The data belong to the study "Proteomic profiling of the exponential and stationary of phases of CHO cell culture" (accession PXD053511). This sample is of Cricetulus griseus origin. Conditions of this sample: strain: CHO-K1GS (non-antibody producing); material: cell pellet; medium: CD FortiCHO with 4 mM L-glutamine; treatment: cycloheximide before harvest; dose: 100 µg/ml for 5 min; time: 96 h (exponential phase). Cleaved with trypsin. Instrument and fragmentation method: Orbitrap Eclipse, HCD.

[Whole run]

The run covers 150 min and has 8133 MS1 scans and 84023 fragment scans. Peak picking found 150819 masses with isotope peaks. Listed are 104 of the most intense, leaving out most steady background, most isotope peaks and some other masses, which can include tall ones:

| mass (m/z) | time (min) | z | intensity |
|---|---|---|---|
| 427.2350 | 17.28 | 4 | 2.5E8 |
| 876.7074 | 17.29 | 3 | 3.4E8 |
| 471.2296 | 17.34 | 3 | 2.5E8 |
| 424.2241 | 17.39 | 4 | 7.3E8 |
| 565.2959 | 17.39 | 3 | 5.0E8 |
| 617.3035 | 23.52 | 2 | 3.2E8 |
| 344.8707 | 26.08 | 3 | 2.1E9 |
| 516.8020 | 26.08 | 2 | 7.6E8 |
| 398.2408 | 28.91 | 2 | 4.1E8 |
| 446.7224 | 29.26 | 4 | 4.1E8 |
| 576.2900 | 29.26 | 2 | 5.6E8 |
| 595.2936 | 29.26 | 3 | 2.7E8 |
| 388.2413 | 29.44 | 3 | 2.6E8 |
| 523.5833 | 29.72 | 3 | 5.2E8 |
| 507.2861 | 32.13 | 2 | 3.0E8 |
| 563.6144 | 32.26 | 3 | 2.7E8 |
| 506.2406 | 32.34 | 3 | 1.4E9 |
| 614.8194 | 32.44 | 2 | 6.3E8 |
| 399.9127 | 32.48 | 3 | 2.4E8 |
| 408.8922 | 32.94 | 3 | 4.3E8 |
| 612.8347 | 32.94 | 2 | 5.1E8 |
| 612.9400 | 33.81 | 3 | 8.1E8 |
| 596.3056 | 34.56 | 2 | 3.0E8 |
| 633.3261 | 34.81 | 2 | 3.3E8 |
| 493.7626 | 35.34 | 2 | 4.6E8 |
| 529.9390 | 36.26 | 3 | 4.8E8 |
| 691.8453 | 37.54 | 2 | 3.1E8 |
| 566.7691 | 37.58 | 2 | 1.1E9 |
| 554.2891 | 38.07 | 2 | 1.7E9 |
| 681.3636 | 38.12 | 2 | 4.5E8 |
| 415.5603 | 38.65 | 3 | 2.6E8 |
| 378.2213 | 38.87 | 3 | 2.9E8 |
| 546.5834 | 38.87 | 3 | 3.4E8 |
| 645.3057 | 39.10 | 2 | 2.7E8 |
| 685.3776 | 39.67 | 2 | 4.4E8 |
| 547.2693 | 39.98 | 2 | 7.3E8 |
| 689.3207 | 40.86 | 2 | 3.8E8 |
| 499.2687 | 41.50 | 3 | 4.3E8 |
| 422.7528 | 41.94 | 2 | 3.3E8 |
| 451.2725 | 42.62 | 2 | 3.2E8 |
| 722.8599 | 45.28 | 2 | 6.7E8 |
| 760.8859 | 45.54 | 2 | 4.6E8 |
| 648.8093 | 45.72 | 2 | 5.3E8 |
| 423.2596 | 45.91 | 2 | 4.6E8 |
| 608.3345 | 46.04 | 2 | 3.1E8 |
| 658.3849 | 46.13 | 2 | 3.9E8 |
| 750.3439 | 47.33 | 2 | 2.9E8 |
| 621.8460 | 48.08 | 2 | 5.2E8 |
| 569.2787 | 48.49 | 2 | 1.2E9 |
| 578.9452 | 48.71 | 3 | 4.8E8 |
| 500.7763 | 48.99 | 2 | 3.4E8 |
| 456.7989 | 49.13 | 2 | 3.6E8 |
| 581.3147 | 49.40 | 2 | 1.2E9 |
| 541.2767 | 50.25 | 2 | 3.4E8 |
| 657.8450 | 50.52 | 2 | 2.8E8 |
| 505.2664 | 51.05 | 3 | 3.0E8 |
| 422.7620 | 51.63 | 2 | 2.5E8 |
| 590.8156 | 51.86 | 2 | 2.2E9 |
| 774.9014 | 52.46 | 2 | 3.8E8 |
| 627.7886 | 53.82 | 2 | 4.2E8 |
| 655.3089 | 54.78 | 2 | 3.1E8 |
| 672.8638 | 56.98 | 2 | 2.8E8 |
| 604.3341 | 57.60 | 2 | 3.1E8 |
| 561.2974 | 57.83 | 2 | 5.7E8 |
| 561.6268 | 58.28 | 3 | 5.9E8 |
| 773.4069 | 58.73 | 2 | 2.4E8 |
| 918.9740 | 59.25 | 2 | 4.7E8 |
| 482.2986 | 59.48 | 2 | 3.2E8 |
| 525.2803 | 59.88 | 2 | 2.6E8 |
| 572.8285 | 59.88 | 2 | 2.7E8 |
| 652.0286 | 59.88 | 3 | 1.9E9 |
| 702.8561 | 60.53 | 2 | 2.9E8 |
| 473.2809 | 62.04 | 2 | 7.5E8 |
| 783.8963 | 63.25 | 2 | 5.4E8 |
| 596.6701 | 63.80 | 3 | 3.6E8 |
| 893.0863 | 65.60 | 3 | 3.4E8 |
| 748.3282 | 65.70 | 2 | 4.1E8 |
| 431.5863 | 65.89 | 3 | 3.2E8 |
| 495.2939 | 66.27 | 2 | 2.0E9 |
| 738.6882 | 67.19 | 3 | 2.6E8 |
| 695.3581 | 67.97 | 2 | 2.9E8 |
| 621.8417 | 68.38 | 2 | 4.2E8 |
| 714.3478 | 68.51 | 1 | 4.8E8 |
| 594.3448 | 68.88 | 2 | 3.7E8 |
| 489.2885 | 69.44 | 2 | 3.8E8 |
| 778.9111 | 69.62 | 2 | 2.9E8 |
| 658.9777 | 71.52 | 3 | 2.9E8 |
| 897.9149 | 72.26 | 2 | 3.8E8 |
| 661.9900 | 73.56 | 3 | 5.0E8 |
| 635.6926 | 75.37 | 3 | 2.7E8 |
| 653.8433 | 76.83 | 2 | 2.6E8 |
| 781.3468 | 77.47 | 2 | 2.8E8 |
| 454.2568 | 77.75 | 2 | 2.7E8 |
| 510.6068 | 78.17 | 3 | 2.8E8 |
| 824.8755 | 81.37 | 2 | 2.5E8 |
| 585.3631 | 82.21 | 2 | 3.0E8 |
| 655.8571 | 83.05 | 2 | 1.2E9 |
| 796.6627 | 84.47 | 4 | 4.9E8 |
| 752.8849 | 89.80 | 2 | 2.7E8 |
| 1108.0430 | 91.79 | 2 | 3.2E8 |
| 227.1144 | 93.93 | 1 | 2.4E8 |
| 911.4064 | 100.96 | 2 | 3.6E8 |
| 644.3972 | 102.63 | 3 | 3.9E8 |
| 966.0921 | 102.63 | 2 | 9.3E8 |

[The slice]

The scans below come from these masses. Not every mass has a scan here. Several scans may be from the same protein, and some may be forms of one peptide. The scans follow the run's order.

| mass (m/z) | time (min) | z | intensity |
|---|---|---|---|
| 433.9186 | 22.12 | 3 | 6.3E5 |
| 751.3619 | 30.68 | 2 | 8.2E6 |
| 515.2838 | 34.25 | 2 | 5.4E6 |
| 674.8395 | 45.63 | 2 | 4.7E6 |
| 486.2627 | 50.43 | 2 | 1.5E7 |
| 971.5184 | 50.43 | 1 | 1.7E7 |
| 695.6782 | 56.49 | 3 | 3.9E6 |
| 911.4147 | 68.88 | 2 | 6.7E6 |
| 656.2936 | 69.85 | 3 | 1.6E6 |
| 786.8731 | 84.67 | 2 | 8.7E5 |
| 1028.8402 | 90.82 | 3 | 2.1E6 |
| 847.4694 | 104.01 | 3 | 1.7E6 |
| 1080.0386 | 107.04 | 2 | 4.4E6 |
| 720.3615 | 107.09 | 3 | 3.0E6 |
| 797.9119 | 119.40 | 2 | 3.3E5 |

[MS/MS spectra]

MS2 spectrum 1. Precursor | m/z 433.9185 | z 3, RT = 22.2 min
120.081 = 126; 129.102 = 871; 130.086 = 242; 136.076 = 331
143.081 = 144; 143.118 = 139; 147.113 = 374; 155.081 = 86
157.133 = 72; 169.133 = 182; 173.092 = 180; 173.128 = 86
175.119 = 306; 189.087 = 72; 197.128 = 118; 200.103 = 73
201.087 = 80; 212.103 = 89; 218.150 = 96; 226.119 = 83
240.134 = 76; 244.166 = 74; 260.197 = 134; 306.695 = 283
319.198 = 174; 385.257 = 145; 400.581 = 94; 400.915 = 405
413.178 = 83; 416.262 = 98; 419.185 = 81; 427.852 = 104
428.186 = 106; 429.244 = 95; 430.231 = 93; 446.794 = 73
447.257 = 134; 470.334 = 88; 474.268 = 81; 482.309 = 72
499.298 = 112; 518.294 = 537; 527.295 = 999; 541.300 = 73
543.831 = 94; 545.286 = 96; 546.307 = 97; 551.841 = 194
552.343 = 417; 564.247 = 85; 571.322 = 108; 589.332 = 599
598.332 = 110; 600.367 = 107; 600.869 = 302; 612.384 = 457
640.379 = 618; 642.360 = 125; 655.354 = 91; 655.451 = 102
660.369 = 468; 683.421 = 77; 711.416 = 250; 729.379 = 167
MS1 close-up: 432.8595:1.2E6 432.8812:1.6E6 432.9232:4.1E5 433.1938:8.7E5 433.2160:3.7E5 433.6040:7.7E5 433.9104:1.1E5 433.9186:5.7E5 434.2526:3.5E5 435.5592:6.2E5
Shortlist:
1) LREAGIAAAQTAK (prob. 99%)
From: Uncharacterized protein C7orf50 homolog isoform X2 (CUNH7orf50, A0A9J7GX90)
Fragment matches: 129.102 y1-H2O, 130.086 y1-NH3, 147.113 y1, 218.150 y2, 319.198 y3, 429.244 y4-H2O, 430.231 y4-NH3, 447.257 y4, 499.298 a5, 518.294 y5, 527.295 b5, 571.322 y6-H2O, 589.332 y6, 612.384 a6, 640.379 b6, 642.360 y7-H2O, 660.369 y7, 683.421 a7, 711.416 b7

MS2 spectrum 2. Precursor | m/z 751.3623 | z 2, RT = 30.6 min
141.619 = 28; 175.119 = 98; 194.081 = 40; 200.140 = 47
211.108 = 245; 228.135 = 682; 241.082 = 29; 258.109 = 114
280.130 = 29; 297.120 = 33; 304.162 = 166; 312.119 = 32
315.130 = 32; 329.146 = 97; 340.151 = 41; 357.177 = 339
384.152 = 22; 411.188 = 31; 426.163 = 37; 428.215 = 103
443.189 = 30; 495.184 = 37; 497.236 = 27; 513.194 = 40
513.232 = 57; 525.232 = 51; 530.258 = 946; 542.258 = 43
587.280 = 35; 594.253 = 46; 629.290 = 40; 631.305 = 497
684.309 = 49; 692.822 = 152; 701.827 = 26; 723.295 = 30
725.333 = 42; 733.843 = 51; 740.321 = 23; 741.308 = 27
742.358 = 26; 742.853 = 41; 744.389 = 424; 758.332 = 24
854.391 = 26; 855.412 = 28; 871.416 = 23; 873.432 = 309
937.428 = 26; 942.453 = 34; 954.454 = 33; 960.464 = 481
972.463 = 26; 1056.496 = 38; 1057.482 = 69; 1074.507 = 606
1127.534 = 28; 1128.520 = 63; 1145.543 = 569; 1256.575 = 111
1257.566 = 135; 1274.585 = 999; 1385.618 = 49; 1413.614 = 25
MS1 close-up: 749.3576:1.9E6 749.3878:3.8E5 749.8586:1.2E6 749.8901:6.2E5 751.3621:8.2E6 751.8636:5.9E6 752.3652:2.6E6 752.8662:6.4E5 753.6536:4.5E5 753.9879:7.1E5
Shortlist:
1) VQEANSELTPEER (prob. 99%)
From: Uncharacterized protein C7orf50 homolog isoform X2 (CUNH7orf50, A0A9J7GX90)
Fragment matches: 175.119 y1, 200.140 a2, 211.108 b2-NH3, 228.135 b2, 258.109 int(QE), 297.120 int(EAN-H2O), 304.162 y2, 315.130 int(EAN), 329.146 int(QEA), 340.151 b3-NH3, 357.177 b3, 411.188 b4-NH3, 428.215 b4, 443.189 int(QEAN), 513.232 y4-NH3, 525.232 b5-NH3, 530.258 y4, 542.258 b5, 629.290 b6, 631.305 y5, 692.822 y12-H2O++, 701.827 y12++, 740.321 b7-H2O, 741.308 b7-NH3, 742.358 precursor-H2O++, 742.853 precursor-NH3++, 744.389 y6, 758.332 b7, 854.391 b8-NH3, 871.416 b8, 873.432 y7, 942.453 y8-H2O, 954.454 b9-H2O, 960.464 y8, 972.463 b9, 1056.496 y9-H2O, 1057.482 y9-NH3, 1074.507 y9, 1127.534 y10-H2O, 1128.520 y10-NH3, 1145.543 y10, 1256.575 y11-H2O, 1257.566 y11-NH3, 1274.585 y11, 1385.618 y12-NH3

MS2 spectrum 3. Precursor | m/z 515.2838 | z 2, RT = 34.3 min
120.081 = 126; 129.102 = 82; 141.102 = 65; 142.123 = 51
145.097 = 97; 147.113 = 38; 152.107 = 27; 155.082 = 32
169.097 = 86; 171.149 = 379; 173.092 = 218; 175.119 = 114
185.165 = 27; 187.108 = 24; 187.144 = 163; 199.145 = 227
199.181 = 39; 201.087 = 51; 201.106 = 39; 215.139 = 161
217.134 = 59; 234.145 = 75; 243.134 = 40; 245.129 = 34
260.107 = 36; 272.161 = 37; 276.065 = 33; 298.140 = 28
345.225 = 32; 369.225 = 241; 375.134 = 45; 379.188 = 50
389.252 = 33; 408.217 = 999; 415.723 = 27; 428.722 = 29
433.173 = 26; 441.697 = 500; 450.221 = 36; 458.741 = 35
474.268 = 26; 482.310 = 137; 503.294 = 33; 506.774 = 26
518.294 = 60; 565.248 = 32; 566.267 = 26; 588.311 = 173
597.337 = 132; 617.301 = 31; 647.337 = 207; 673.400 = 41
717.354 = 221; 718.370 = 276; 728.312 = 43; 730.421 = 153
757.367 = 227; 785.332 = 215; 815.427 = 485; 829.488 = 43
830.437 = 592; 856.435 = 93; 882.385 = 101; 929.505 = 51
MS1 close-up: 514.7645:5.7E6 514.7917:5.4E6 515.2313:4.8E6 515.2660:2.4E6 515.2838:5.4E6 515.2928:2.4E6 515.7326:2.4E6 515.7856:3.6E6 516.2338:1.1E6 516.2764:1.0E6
Shortlist:
1) LTPAEETLR (prob. 99%)
From: Uncharacterized protein C7orf50 homolog isoform X2 (CUNH7orf50, A0A9J7GX90)
Fragment matches: 175.119 y1, 187.144 a2, 215.139 b2, 298.140 int(PAE), 389.252 y3, 408.217 y7++, 458.741 y8++, 506.774 precursor-NH3++, 518.294 y4, 647.337 y5, 718.370 y6, 815.427 y7
Likely co-fragmented peptide: FPGYDSESK/2 at m/z 515.23, with 147.113 y1, 234.145 y2, 245.129 b2, 450.221 y4, 565.248 y5, 728.312 y6, 785.332 y7, 882.385 y8

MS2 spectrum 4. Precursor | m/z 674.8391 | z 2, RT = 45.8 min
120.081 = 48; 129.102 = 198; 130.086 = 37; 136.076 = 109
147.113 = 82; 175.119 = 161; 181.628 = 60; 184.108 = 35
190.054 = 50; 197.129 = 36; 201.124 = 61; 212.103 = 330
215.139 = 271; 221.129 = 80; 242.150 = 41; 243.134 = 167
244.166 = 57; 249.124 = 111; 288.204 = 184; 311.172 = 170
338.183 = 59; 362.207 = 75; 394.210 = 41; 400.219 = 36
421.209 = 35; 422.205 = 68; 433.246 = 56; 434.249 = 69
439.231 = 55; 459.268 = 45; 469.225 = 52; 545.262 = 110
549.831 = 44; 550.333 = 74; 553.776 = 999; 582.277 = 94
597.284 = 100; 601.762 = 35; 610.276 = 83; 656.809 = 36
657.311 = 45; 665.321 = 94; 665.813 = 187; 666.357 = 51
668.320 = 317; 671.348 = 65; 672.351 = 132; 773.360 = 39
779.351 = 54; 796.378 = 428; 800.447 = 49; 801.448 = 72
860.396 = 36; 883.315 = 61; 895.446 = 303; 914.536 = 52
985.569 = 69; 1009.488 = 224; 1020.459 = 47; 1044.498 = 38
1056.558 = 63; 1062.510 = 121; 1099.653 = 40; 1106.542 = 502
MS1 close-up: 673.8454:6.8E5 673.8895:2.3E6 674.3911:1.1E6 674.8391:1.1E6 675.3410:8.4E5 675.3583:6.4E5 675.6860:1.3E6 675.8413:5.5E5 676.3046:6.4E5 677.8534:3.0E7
Shortlist:
1) LEPNVQAQMYR (prob. 99%)
From: AP-2 complex subunit alpha (Ap2a1, A0A8C2QD33)
Fragment matches: 136.076 Imm-Y, 175.119 y1, 184.108 int(PN-CO), 212.103 int(PN), 215.139 a2, 243.134 b2, 311.172 int(PNV), 338.183 y2, 439.231 int(PNVQ), 469.225 y3, 545.262 y9-NH3++, 553.776 y9++, 597.284 y4, 668.320 y5, 779.351 y6-NH3, 796.378 y6, 895.446 y7, 1009.488 y8, 1106.542 y9

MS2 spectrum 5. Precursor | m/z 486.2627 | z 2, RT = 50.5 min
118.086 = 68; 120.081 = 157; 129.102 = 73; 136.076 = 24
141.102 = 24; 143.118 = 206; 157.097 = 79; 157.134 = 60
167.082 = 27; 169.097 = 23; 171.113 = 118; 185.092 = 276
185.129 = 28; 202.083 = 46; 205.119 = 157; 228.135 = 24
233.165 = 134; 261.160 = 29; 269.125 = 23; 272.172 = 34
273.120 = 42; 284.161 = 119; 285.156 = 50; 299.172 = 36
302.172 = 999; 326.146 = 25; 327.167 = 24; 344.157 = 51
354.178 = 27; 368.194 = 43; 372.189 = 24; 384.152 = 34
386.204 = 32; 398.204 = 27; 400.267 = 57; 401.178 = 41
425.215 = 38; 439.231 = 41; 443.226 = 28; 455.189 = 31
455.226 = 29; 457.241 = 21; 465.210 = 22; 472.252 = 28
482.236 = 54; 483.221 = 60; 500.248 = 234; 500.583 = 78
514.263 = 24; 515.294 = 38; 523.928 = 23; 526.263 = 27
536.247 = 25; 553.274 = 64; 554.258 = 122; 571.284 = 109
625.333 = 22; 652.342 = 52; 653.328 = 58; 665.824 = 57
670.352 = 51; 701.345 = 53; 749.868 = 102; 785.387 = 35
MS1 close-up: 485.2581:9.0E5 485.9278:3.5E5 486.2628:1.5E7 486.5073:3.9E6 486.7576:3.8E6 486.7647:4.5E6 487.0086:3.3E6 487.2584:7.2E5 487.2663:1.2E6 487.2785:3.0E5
Shortlist:
1) AVNSAAGVPSV (prob. 99%)
From: Polyadenylate-binding protein (Pabpc1, A0A3L7ISI1)
Fragment matches: 118.086 y1, 129.102 int(GV-CO), 143.118 a2, 157.097 int(GV), 167.082 int(PS-H2O), 171.113 b2, 185.092 int(PS), 202.083 int(NS), 205.119 y2, 228.135 int(AGV), 273.120 int(NSA), 284.161 y3-H2O, 285.156 b3, 299.172 int(AAGV), 302.172 y3, 344.157 int(NSAA), 354.178 b4-H2O, 372.189 b4, 425.215 b5-H2O, 443.226 b5, 514.263 b6, 553.274 b7-H2O, 554.258 b7-NH3, 571.284 b7, 652.342 b8-H2O, 653.328 b8-NH3, 670.352 b8

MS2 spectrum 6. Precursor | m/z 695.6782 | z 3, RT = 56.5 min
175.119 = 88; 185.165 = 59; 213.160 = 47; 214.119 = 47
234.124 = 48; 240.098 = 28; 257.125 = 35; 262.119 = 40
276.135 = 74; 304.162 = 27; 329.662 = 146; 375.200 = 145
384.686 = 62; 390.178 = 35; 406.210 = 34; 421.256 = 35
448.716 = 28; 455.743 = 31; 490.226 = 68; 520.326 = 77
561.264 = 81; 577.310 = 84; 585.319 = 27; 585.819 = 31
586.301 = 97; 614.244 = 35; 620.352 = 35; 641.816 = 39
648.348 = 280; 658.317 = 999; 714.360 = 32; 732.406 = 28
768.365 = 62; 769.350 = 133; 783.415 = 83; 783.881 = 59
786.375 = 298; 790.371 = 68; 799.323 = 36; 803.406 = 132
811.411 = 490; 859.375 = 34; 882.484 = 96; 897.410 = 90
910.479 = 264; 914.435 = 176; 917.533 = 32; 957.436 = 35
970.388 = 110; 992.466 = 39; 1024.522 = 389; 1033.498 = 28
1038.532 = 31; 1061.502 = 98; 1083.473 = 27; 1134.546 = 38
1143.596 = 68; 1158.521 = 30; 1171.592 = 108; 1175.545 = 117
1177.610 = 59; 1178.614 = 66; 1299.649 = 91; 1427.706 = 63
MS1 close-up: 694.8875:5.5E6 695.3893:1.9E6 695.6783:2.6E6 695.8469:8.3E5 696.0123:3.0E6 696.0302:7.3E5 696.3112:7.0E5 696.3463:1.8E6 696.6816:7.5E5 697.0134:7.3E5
Shortlist:
1) RSLGYAYVNFQQPADAER (prob. 99%)
From: Polyadenylate-binding protein (Pabpc1, A0A3L7ISI1)
Fragment matches: 175.119 y1, 214.119 int(VN), 234.124 int(NF-CO), 257.125 int(QQ), 262.119 int(NF), 276.135 int(FQ), 304.162 y2, 329.662 y6++, 375.200 y3, 384.686 y7-H2O++, 390.178 int(NFQ), 406.210 b7++, 448.716 y8-H2O++, 455.743 b8++, 490.226 y4, 561.264 y5, 577.310 b5, 586.301 b10++, 620.352 a6, 641.816 b11-NH3++, 648.348 b6, 658.317 y6, 714.360 b12++, 768.365 y7-H2O, 769.350 y7-NH3, 783.415 a7, 786.375 y7, 811.411 b7, 882.484 a8, 897.410 y8-NH3, 910.479 b8, 914.435 y8, 1024.522 b9, 1061.502 y9, 1143.596 a10, 1158.521 y10-NH3, 1171.592 b10, 1175.545 y10, 1299.649 b11, 1427.706 b12

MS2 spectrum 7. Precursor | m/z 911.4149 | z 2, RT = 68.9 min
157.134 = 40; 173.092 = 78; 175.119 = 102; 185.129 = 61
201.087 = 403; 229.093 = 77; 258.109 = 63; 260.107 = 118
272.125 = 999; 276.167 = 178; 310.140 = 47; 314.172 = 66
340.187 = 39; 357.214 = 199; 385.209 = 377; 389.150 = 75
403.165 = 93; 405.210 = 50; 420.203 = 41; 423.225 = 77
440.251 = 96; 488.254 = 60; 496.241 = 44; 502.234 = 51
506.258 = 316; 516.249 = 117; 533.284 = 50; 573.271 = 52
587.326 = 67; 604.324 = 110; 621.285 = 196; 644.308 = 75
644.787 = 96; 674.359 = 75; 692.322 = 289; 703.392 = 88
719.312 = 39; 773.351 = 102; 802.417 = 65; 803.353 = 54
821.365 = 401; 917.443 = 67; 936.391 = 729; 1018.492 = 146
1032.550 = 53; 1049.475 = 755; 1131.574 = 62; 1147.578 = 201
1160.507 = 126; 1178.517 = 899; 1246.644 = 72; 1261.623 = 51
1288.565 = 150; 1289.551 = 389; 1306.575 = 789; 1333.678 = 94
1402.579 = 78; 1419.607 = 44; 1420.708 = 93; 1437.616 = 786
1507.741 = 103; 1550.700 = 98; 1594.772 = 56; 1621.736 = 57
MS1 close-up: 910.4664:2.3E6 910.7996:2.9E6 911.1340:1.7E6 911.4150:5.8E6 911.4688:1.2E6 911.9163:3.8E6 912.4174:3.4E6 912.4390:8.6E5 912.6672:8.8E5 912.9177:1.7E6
Shortlist:
1) AEALMQELDEADTETR (prob. 99%)
From: Uncharacterized protein C7orf50 homolog isoform X2 (CUNH7orf50, A0A9J7GX90)
Fragment matches: 157.134 int(AL-CO), 173.092 a2, 175.119 y1, 185.129 int(AL), 201.087 b2, 258.109 int(QE), 260.107 int(MQ), 272.125 b3, 276.167 y2, 314.172 int(EAL), 357.214 a4, 385.209 b4, 389.150 int(MQE), 405.210 y3, 488.254 a5, 502.234 int(LMQE), 506.258 y4, 516.249 b5, 621.285 y5, 644.308 b6, 644.787 y11-H2O++, 692.322 y6, 719.312 y12++, 773.351 b7, 803.353 y7-H2O, 821.365 y7, 936.391 y8, 1049.475 y9, 1160.507 y10-H2O, 1178.517 y10, 1288.565 y11-H2O, 1289.551 y11-NH3, 1306.575 y11, 1419.607 y12-H2O, 1437.616 y12, 1550.700 y13, 1621.736 y14
Likely co-fragmented peptide: NNSSSSVDDTIVALNMR/2 at m/z 911.94, with 229.093 b2, 420.203 y3, 533.284 y4, 604.324 y5, 703.392 y6, 1032.550 y9, 1147.578 y10, 1246.644 y11, 1333.678 y12, 1420.708 y13, 1507.741 y14, 1594.772 y15

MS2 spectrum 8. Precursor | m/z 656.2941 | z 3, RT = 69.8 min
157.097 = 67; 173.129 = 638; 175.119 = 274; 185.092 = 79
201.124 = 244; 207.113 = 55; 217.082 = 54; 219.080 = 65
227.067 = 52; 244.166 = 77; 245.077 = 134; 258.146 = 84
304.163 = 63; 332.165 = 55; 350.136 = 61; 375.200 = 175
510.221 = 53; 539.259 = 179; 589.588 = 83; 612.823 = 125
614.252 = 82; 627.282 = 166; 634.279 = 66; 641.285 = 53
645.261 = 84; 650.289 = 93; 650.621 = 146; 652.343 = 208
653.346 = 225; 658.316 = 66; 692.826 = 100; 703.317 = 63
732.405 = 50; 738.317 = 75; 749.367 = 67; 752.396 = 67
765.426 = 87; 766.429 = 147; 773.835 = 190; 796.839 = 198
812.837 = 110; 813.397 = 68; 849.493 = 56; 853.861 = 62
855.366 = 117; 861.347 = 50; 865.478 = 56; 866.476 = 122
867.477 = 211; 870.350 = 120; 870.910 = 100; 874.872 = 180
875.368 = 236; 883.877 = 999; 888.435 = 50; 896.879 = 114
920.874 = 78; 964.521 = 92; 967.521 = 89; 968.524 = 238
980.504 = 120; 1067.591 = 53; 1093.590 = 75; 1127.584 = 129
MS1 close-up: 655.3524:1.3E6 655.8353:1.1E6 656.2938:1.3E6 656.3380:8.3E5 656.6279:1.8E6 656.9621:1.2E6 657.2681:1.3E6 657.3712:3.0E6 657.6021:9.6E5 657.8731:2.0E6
Shortlist:
1) SLGYAYVNFQQPADAER with a calcium ion in place of two protons (+37.947 Da) (unlocalised) (prob. 40%)
From: Polyadenylate-binding protein (Pabpc1, A0A3L7ISI1), if the peptide is right
Fragment matches: 173.129 a2, 175.119 y1, 201.124 b2, 258.146 b3, 304.163 y2, 375.200 y3, 589.588 y15+++, 627.282 y16+++, 650.289 precursor-H2O+++, 650.621 precursor-NH3+++, 738.317 y12++, 773.835 y13++, 855.366 y14++, 874.872 y15-H2O++, 875.368 y15-NH3++, 883.877 y15++

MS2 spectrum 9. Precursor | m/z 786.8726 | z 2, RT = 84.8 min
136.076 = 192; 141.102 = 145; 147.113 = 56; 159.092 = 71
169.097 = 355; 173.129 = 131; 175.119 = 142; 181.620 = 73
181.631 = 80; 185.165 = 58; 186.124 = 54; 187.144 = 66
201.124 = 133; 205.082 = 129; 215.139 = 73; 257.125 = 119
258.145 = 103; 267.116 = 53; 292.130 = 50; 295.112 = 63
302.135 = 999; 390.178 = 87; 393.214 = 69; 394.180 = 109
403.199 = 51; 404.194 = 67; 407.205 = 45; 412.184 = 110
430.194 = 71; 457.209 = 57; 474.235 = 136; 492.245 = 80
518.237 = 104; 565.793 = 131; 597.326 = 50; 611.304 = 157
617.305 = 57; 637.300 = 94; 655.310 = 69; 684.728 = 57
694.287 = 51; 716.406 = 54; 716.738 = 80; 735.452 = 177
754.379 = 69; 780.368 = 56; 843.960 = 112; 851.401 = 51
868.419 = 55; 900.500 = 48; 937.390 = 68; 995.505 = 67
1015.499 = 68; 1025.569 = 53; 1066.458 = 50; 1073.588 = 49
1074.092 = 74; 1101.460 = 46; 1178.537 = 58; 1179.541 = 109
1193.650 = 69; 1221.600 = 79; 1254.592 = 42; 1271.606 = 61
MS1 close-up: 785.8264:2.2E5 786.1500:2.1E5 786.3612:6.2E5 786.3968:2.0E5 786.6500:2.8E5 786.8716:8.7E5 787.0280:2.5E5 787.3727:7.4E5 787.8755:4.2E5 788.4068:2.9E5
Shortlist:
1) SLGYAYVNFQQPAD (prob. 99%)
From: Polyadenylate-binding protein (Pabpc1, A0A3L7ISI1)
Fragment matches: 136.076 Imm-Y, 141.102 int(PA-CO), 169.097 int(PA), 173.129 a2, 201.124 b2, 205.082 y2, 257.125 int(QQ), 258.145 b3, 292.130 int(GYA), 302.135 y3, 390.178 int(NFQ), 403.199 b4-H2O, 404.194 int(FQQ), 412.184 y4-H2O, 430.194 y4, 474.235 b5-H2O, 492.245 b5, 518.237 int(NFQQ), 637.300 b6-H2O, 655.310 b6, 754.379 b7, 851.401 b8-NH3, 868.419 b8, 1015.499 b9, 1254.592 b11-NH3, 1271.606 b11

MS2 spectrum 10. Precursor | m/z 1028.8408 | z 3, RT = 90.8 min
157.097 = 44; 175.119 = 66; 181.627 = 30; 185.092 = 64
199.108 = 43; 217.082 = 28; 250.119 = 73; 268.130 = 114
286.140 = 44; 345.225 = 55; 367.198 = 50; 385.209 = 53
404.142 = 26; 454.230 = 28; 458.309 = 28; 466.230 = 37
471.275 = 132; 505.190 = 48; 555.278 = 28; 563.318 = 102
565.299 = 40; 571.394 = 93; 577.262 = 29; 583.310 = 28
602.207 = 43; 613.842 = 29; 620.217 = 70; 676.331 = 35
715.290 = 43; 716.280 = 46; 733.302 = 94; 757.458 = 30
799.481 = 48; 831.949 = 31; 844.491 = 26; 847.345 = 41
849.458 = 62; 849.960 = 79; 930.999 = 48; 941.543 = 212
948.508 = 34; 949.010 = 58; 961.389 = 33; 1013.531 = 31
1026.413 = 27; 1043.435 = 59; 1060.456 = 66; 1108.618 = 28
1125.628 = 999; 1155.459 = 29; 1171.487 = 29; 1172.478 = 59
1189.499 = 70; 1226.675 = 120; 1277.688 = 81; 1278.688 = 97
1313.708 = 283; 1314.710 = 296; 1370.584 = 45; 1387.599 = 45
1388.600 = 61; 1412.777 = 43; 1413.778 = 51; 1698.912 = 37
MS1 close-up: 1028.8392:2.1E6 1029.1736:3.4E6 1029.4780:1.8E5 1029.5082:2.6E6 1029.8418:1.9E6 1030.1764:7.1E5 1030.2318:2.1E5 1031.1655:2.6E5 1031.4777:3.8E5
Shortlist:
1) DTSNSDINGGVEPTPSTVSTPSPSADLLGLR (prob. 99%)
From: AP-2 complex subunit alpha (Ap2a1, A0A8C2QD33)
Fragment matches: 157.097 int(GV), 175.119 y1, 185.092 int(PS), 199.108 int(PT), 217.082 b2, 268.130 int(GVE-H2O), 286.140 int(GVE), 345.225 y3, 385.209 int(PSTV), 404.142 int(SNSD), 458.309 y4, 471.275 y9++, 505.190 b5, 563.318 y11++, 571.394 y5, 583.310 int(PTPSTV), 602.207 b6-H2O, 613.842 y12++, 620.217 b6, 715.290 b7-H2O, 716.280 b7-NH3, 733.302 b7, 757.458 y7, 844.491 y8, 847.345 b8, 849.458 y17++, 849.960 y17++ M+1, 941.543 y9, 948.508 y19++, 949.010 y19++ M+1, 961.389 b10, 1043.435 b11-NH3, 1060.456 b11, 1125.628 y11, 1171.487 b12-H2O, 1172.478 b12-NH3, 1189.499 b12, 1226.675 y12, 1313.708 y13, 1314.710 y13 M+1, 1370.584 b14-NH3, 1387.599 b14, 1388.600 b14 M+1, 1412.777 y14, 1413.778 y14 M+1

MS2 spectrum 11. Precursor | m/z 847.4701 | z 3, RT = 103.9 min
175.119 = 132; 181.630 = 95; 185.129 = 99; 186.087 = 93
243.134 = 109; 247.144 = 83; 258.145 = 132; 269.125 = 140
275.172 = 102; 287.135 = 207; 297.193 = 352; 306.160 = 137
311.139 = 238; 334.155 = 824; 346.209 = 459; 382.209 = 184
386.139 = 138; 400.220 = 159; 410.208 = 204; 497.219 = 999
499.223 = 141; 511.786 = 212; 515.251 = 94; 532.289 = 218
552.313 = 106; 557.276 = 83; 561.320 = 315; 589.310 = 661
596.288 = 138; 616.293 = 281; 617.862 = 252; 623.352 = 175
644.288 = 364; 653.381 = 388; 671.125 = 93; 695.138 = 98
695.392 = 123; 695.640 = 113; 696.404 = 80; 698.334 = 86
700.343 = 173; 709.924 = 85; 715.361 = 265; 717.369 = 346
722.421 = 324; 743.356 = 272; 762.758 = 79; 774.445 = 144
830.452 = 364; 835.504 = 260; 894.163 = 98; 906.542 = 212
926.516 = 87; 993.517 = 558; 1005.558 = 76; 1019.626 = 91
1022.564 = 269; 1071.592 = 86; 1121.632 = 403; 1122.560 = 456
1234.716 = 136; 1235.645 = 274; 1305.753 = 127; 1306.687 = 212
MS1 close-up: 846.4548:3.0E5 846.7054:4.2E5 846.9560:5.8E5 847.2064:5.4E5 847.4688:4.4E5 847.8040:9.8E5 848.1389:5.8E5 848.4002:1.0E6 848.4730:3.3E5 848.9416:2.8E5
Shortlist:
1) GQTLPAKPSAAVLALEYLQGWAQK (prob. 99%)
From: Uncharacterized protein C7orf50 homolog isoform X2 (CUNH7orf50, A0A9J7GX90)
Fragment matches: 185.129 int(LA), 186.087 b2, 243.134 int(LE), 258.145 y2-NH3, 269.125 b3-H2O, 275.172 y2, 287.135 b3, 297.193 int(PAK), 346.209 y3, 382.209 b4-H2O, 400.220 b4, 511.786 b11++, 532.289 y4, 552.313 b12-H2O++, 561.320 b12++, 589.310 y5, 617.862 b13++, 653.381 b14++, 696.404 b7, 700.343 y6-NH3, 709.924 b15++, 717.369 y6, 774.445 b16++, 830.452 y7, 993.517 y8, 1022.564 b11, 1121.632 b12, 1122.560 y9, 1234.716 b13, 1235.645 y10, 1305.753 b14, 1306.687 y11

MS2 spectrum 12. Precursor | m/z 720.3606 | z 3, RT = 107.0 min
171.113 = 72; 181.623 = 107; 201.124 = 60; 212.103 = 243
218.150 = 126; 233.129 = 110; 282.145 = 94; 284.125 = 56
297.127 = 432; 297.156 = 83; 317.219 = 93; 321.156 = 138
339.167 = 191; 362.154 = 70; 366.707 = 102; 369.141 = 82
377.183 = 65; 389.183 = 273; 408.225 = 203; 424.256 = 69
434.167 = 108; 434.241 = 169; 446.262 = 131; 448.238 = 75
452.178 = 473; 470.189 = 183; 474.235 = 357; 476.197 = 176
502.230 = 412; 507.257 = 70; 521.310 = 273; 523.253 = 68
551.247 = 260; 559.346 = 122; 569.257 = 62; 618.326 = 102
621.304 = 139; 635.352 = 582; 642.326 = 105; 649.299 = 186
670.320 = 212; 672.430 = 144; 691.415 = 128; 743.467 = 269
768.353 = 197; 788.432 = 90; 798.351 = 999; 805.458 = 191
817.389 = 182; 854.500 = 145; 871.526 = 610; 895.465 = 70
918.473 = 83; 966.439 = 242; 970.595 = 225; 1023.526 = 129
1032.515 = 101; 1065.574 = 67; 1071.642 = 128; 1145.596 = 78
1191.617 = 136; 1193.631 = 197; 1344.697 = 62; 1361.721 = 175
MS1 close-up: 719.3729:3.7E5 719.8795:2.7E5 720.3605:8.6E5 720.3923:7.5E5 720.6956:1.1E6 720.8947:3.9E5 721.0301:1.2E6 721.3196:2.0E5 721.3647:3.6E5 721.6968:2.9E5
Shortlist:
1) AVPNPVINPYQPAPPSGYFM (prob. 90%)
From: Polyadenylate-binding protein (Pabpc1, A0A3L7ISI1)
Fragment matches: 171.113 b2, 282.145 int(PPS), 297.127 y2, 297.156 int(QPA), 339.167 int(PPSG), 389.183 int(PYQ), 408.225 int(VPNP), 424.256 int(NPVI), 502.230 int(PPSGY), 507.257 int(PAPPSG), 521.310 int(PNPVI), 635.352 int(PNPVIN), 649.299 int(PPSGYF), 691.415 b7, 788.432 b8-NH3, 798.351 y7, 805.458 b8, 966.439 y9, 1065.574 b10, 1193.631 b11, 1344.697 b13-NH3, 1361.721 b13

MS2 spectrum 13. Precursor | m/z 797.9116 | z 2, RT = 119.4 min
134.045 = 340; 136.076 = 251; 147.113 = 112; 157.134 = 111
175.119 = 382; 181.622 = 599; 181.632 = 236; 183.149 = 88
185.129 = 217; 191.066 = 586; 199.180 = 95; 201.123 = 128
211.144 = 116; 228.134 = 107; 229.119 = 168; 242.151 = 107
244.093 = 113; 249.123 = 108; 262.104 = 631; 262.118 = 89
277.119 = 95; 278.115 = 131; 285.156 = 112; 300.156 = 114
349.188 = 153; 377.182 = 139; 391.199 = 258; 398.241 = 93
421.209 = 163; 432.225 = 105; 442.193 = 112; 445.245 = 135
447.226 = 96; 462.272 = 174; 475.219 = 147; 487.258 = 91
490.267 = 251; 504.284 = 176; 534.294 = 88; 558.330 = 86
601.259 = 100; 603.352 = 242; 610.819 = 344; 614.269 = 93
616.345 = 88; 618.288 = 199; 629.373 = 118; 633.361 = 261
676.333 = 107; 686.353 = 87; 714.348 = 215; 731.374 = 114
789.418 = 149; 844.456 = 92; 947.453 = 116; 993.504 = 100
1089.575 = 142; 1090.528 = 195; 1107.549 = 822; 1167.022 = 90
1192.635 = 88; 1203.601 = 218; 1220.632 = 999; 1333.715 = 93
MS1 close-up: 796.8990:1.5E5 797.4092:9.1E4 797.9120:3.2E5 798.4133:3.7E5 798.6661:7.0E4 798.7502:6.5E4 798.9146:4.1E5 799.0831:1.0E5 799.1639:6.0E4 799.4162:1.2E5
Shortlist:
1) VGGYILGEFGNLIAGD (prob. 99%)
From: AP-2 complex subunit alpha (Ap2a1, A0A8C2QD33)
Fragment matches: 134.045 y1, 136.076 Imm-Y, 157.134 int(IA-CO), 185.129 int(IA), 191.066 y2, 228.134 int(NL), 242.151 int(IAG), 244.093 y3-H2O, 249.123 int(EF-CO), 262.104 y3, 277.119 int(EF), 278.115 int(GGY), 285.156 int(GNL), 300.156 int(LGE), 349.188 a4, 377.182 b4, 391.199 int(GGYI), 398.241 int(GNLI), 432.225 int(FGNL), 447.226 int(LGEF), 462.272 a5, 490.267 b5, 603.352 b6, 789.418 b8, 993.504 b10, 1090.528 b11-NH3, 1107.549 b11, 1192.635 a12, 1203.601 b12-NH3, 1220.632 b12, 1333.715 b13

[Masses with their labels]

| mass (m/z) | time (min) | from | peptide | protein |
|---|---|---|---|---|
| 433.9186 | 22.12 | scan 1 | LREAGIAAAQTAK | CUNH7orf50 |
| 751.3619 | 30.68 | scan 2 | VQEANSELTPEER | CUNH7orf50 |
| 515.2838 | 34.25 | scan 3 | LTPAEETLR | CUNH7orf50 |
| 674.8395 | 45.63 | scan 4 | LEPNVQAQMYR | Ap2a1 |
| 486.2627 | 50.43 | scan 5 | AVNSAAGVPSV | Pabpc1 |
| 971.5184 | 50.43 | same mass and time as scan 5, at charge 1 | AVNSAAGVPSV | Pabpc1 |
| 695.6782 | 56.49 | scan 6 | RSLGYAYVNFQQPADAER | Pabpc1 |
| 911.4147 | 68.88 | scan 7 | AEALMQELDEADTETR | CUNH7orf50 |
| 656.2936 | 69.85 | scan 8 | SLGYAYVNFQQPADAER plus a calcium ion in place of two protons (+37.947 Da), site not determined (only a guess) | Pabpc1, if the peptide is right |
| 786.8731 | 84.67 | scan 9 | SLGYAYVNFQQPAD | Pabpc1 |
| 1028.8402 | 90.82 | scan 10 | DTSNSDINGGVEPTPSTVSTPSPSADLLGLR | Ap2a1 |
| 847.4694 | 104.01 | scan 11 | GQTLPAKPSAAVLALEYLQGWAQK | CUNH7orf50 |
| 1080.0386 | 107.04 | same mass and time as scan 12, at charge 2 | AVPNPVINPYQPAPPSGYFM | Pabpc1 |
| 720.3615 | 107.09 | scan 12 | AVPNPVINPYQPAPPSGYFM | Pabpc1 |
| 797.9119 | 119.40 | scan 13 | VGGYILGEFGNLIAGD | Ap2a1 |

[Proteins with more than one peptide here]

- Scans 1, 2, 3, 7 and 11: 5 peptides of Uncharacterized protein C7orf50 homolog isoform X2 (CUNH7orf50, A0A9J7GX90). These scans cover residues 20-28, 43-55, 74-110 and 161-176 of its 272 residues.
- Scans 4, 10 and 13: 3 peptides of AP-2 complex subunit alpha (Ap2a1, A0A8C2QD33). These scans cover residues 499-514, 634-664 and 945-955 of its 977 residues.
- Scans 5, 6, 9 and 12: 4 peptides of Polyadenylate-binding protein (Pabpc1, A0A3L7ISI1). These scans cover residues 50-67, 391-410 and 626-636 of its 636 residues. Scan 8 may belong here too.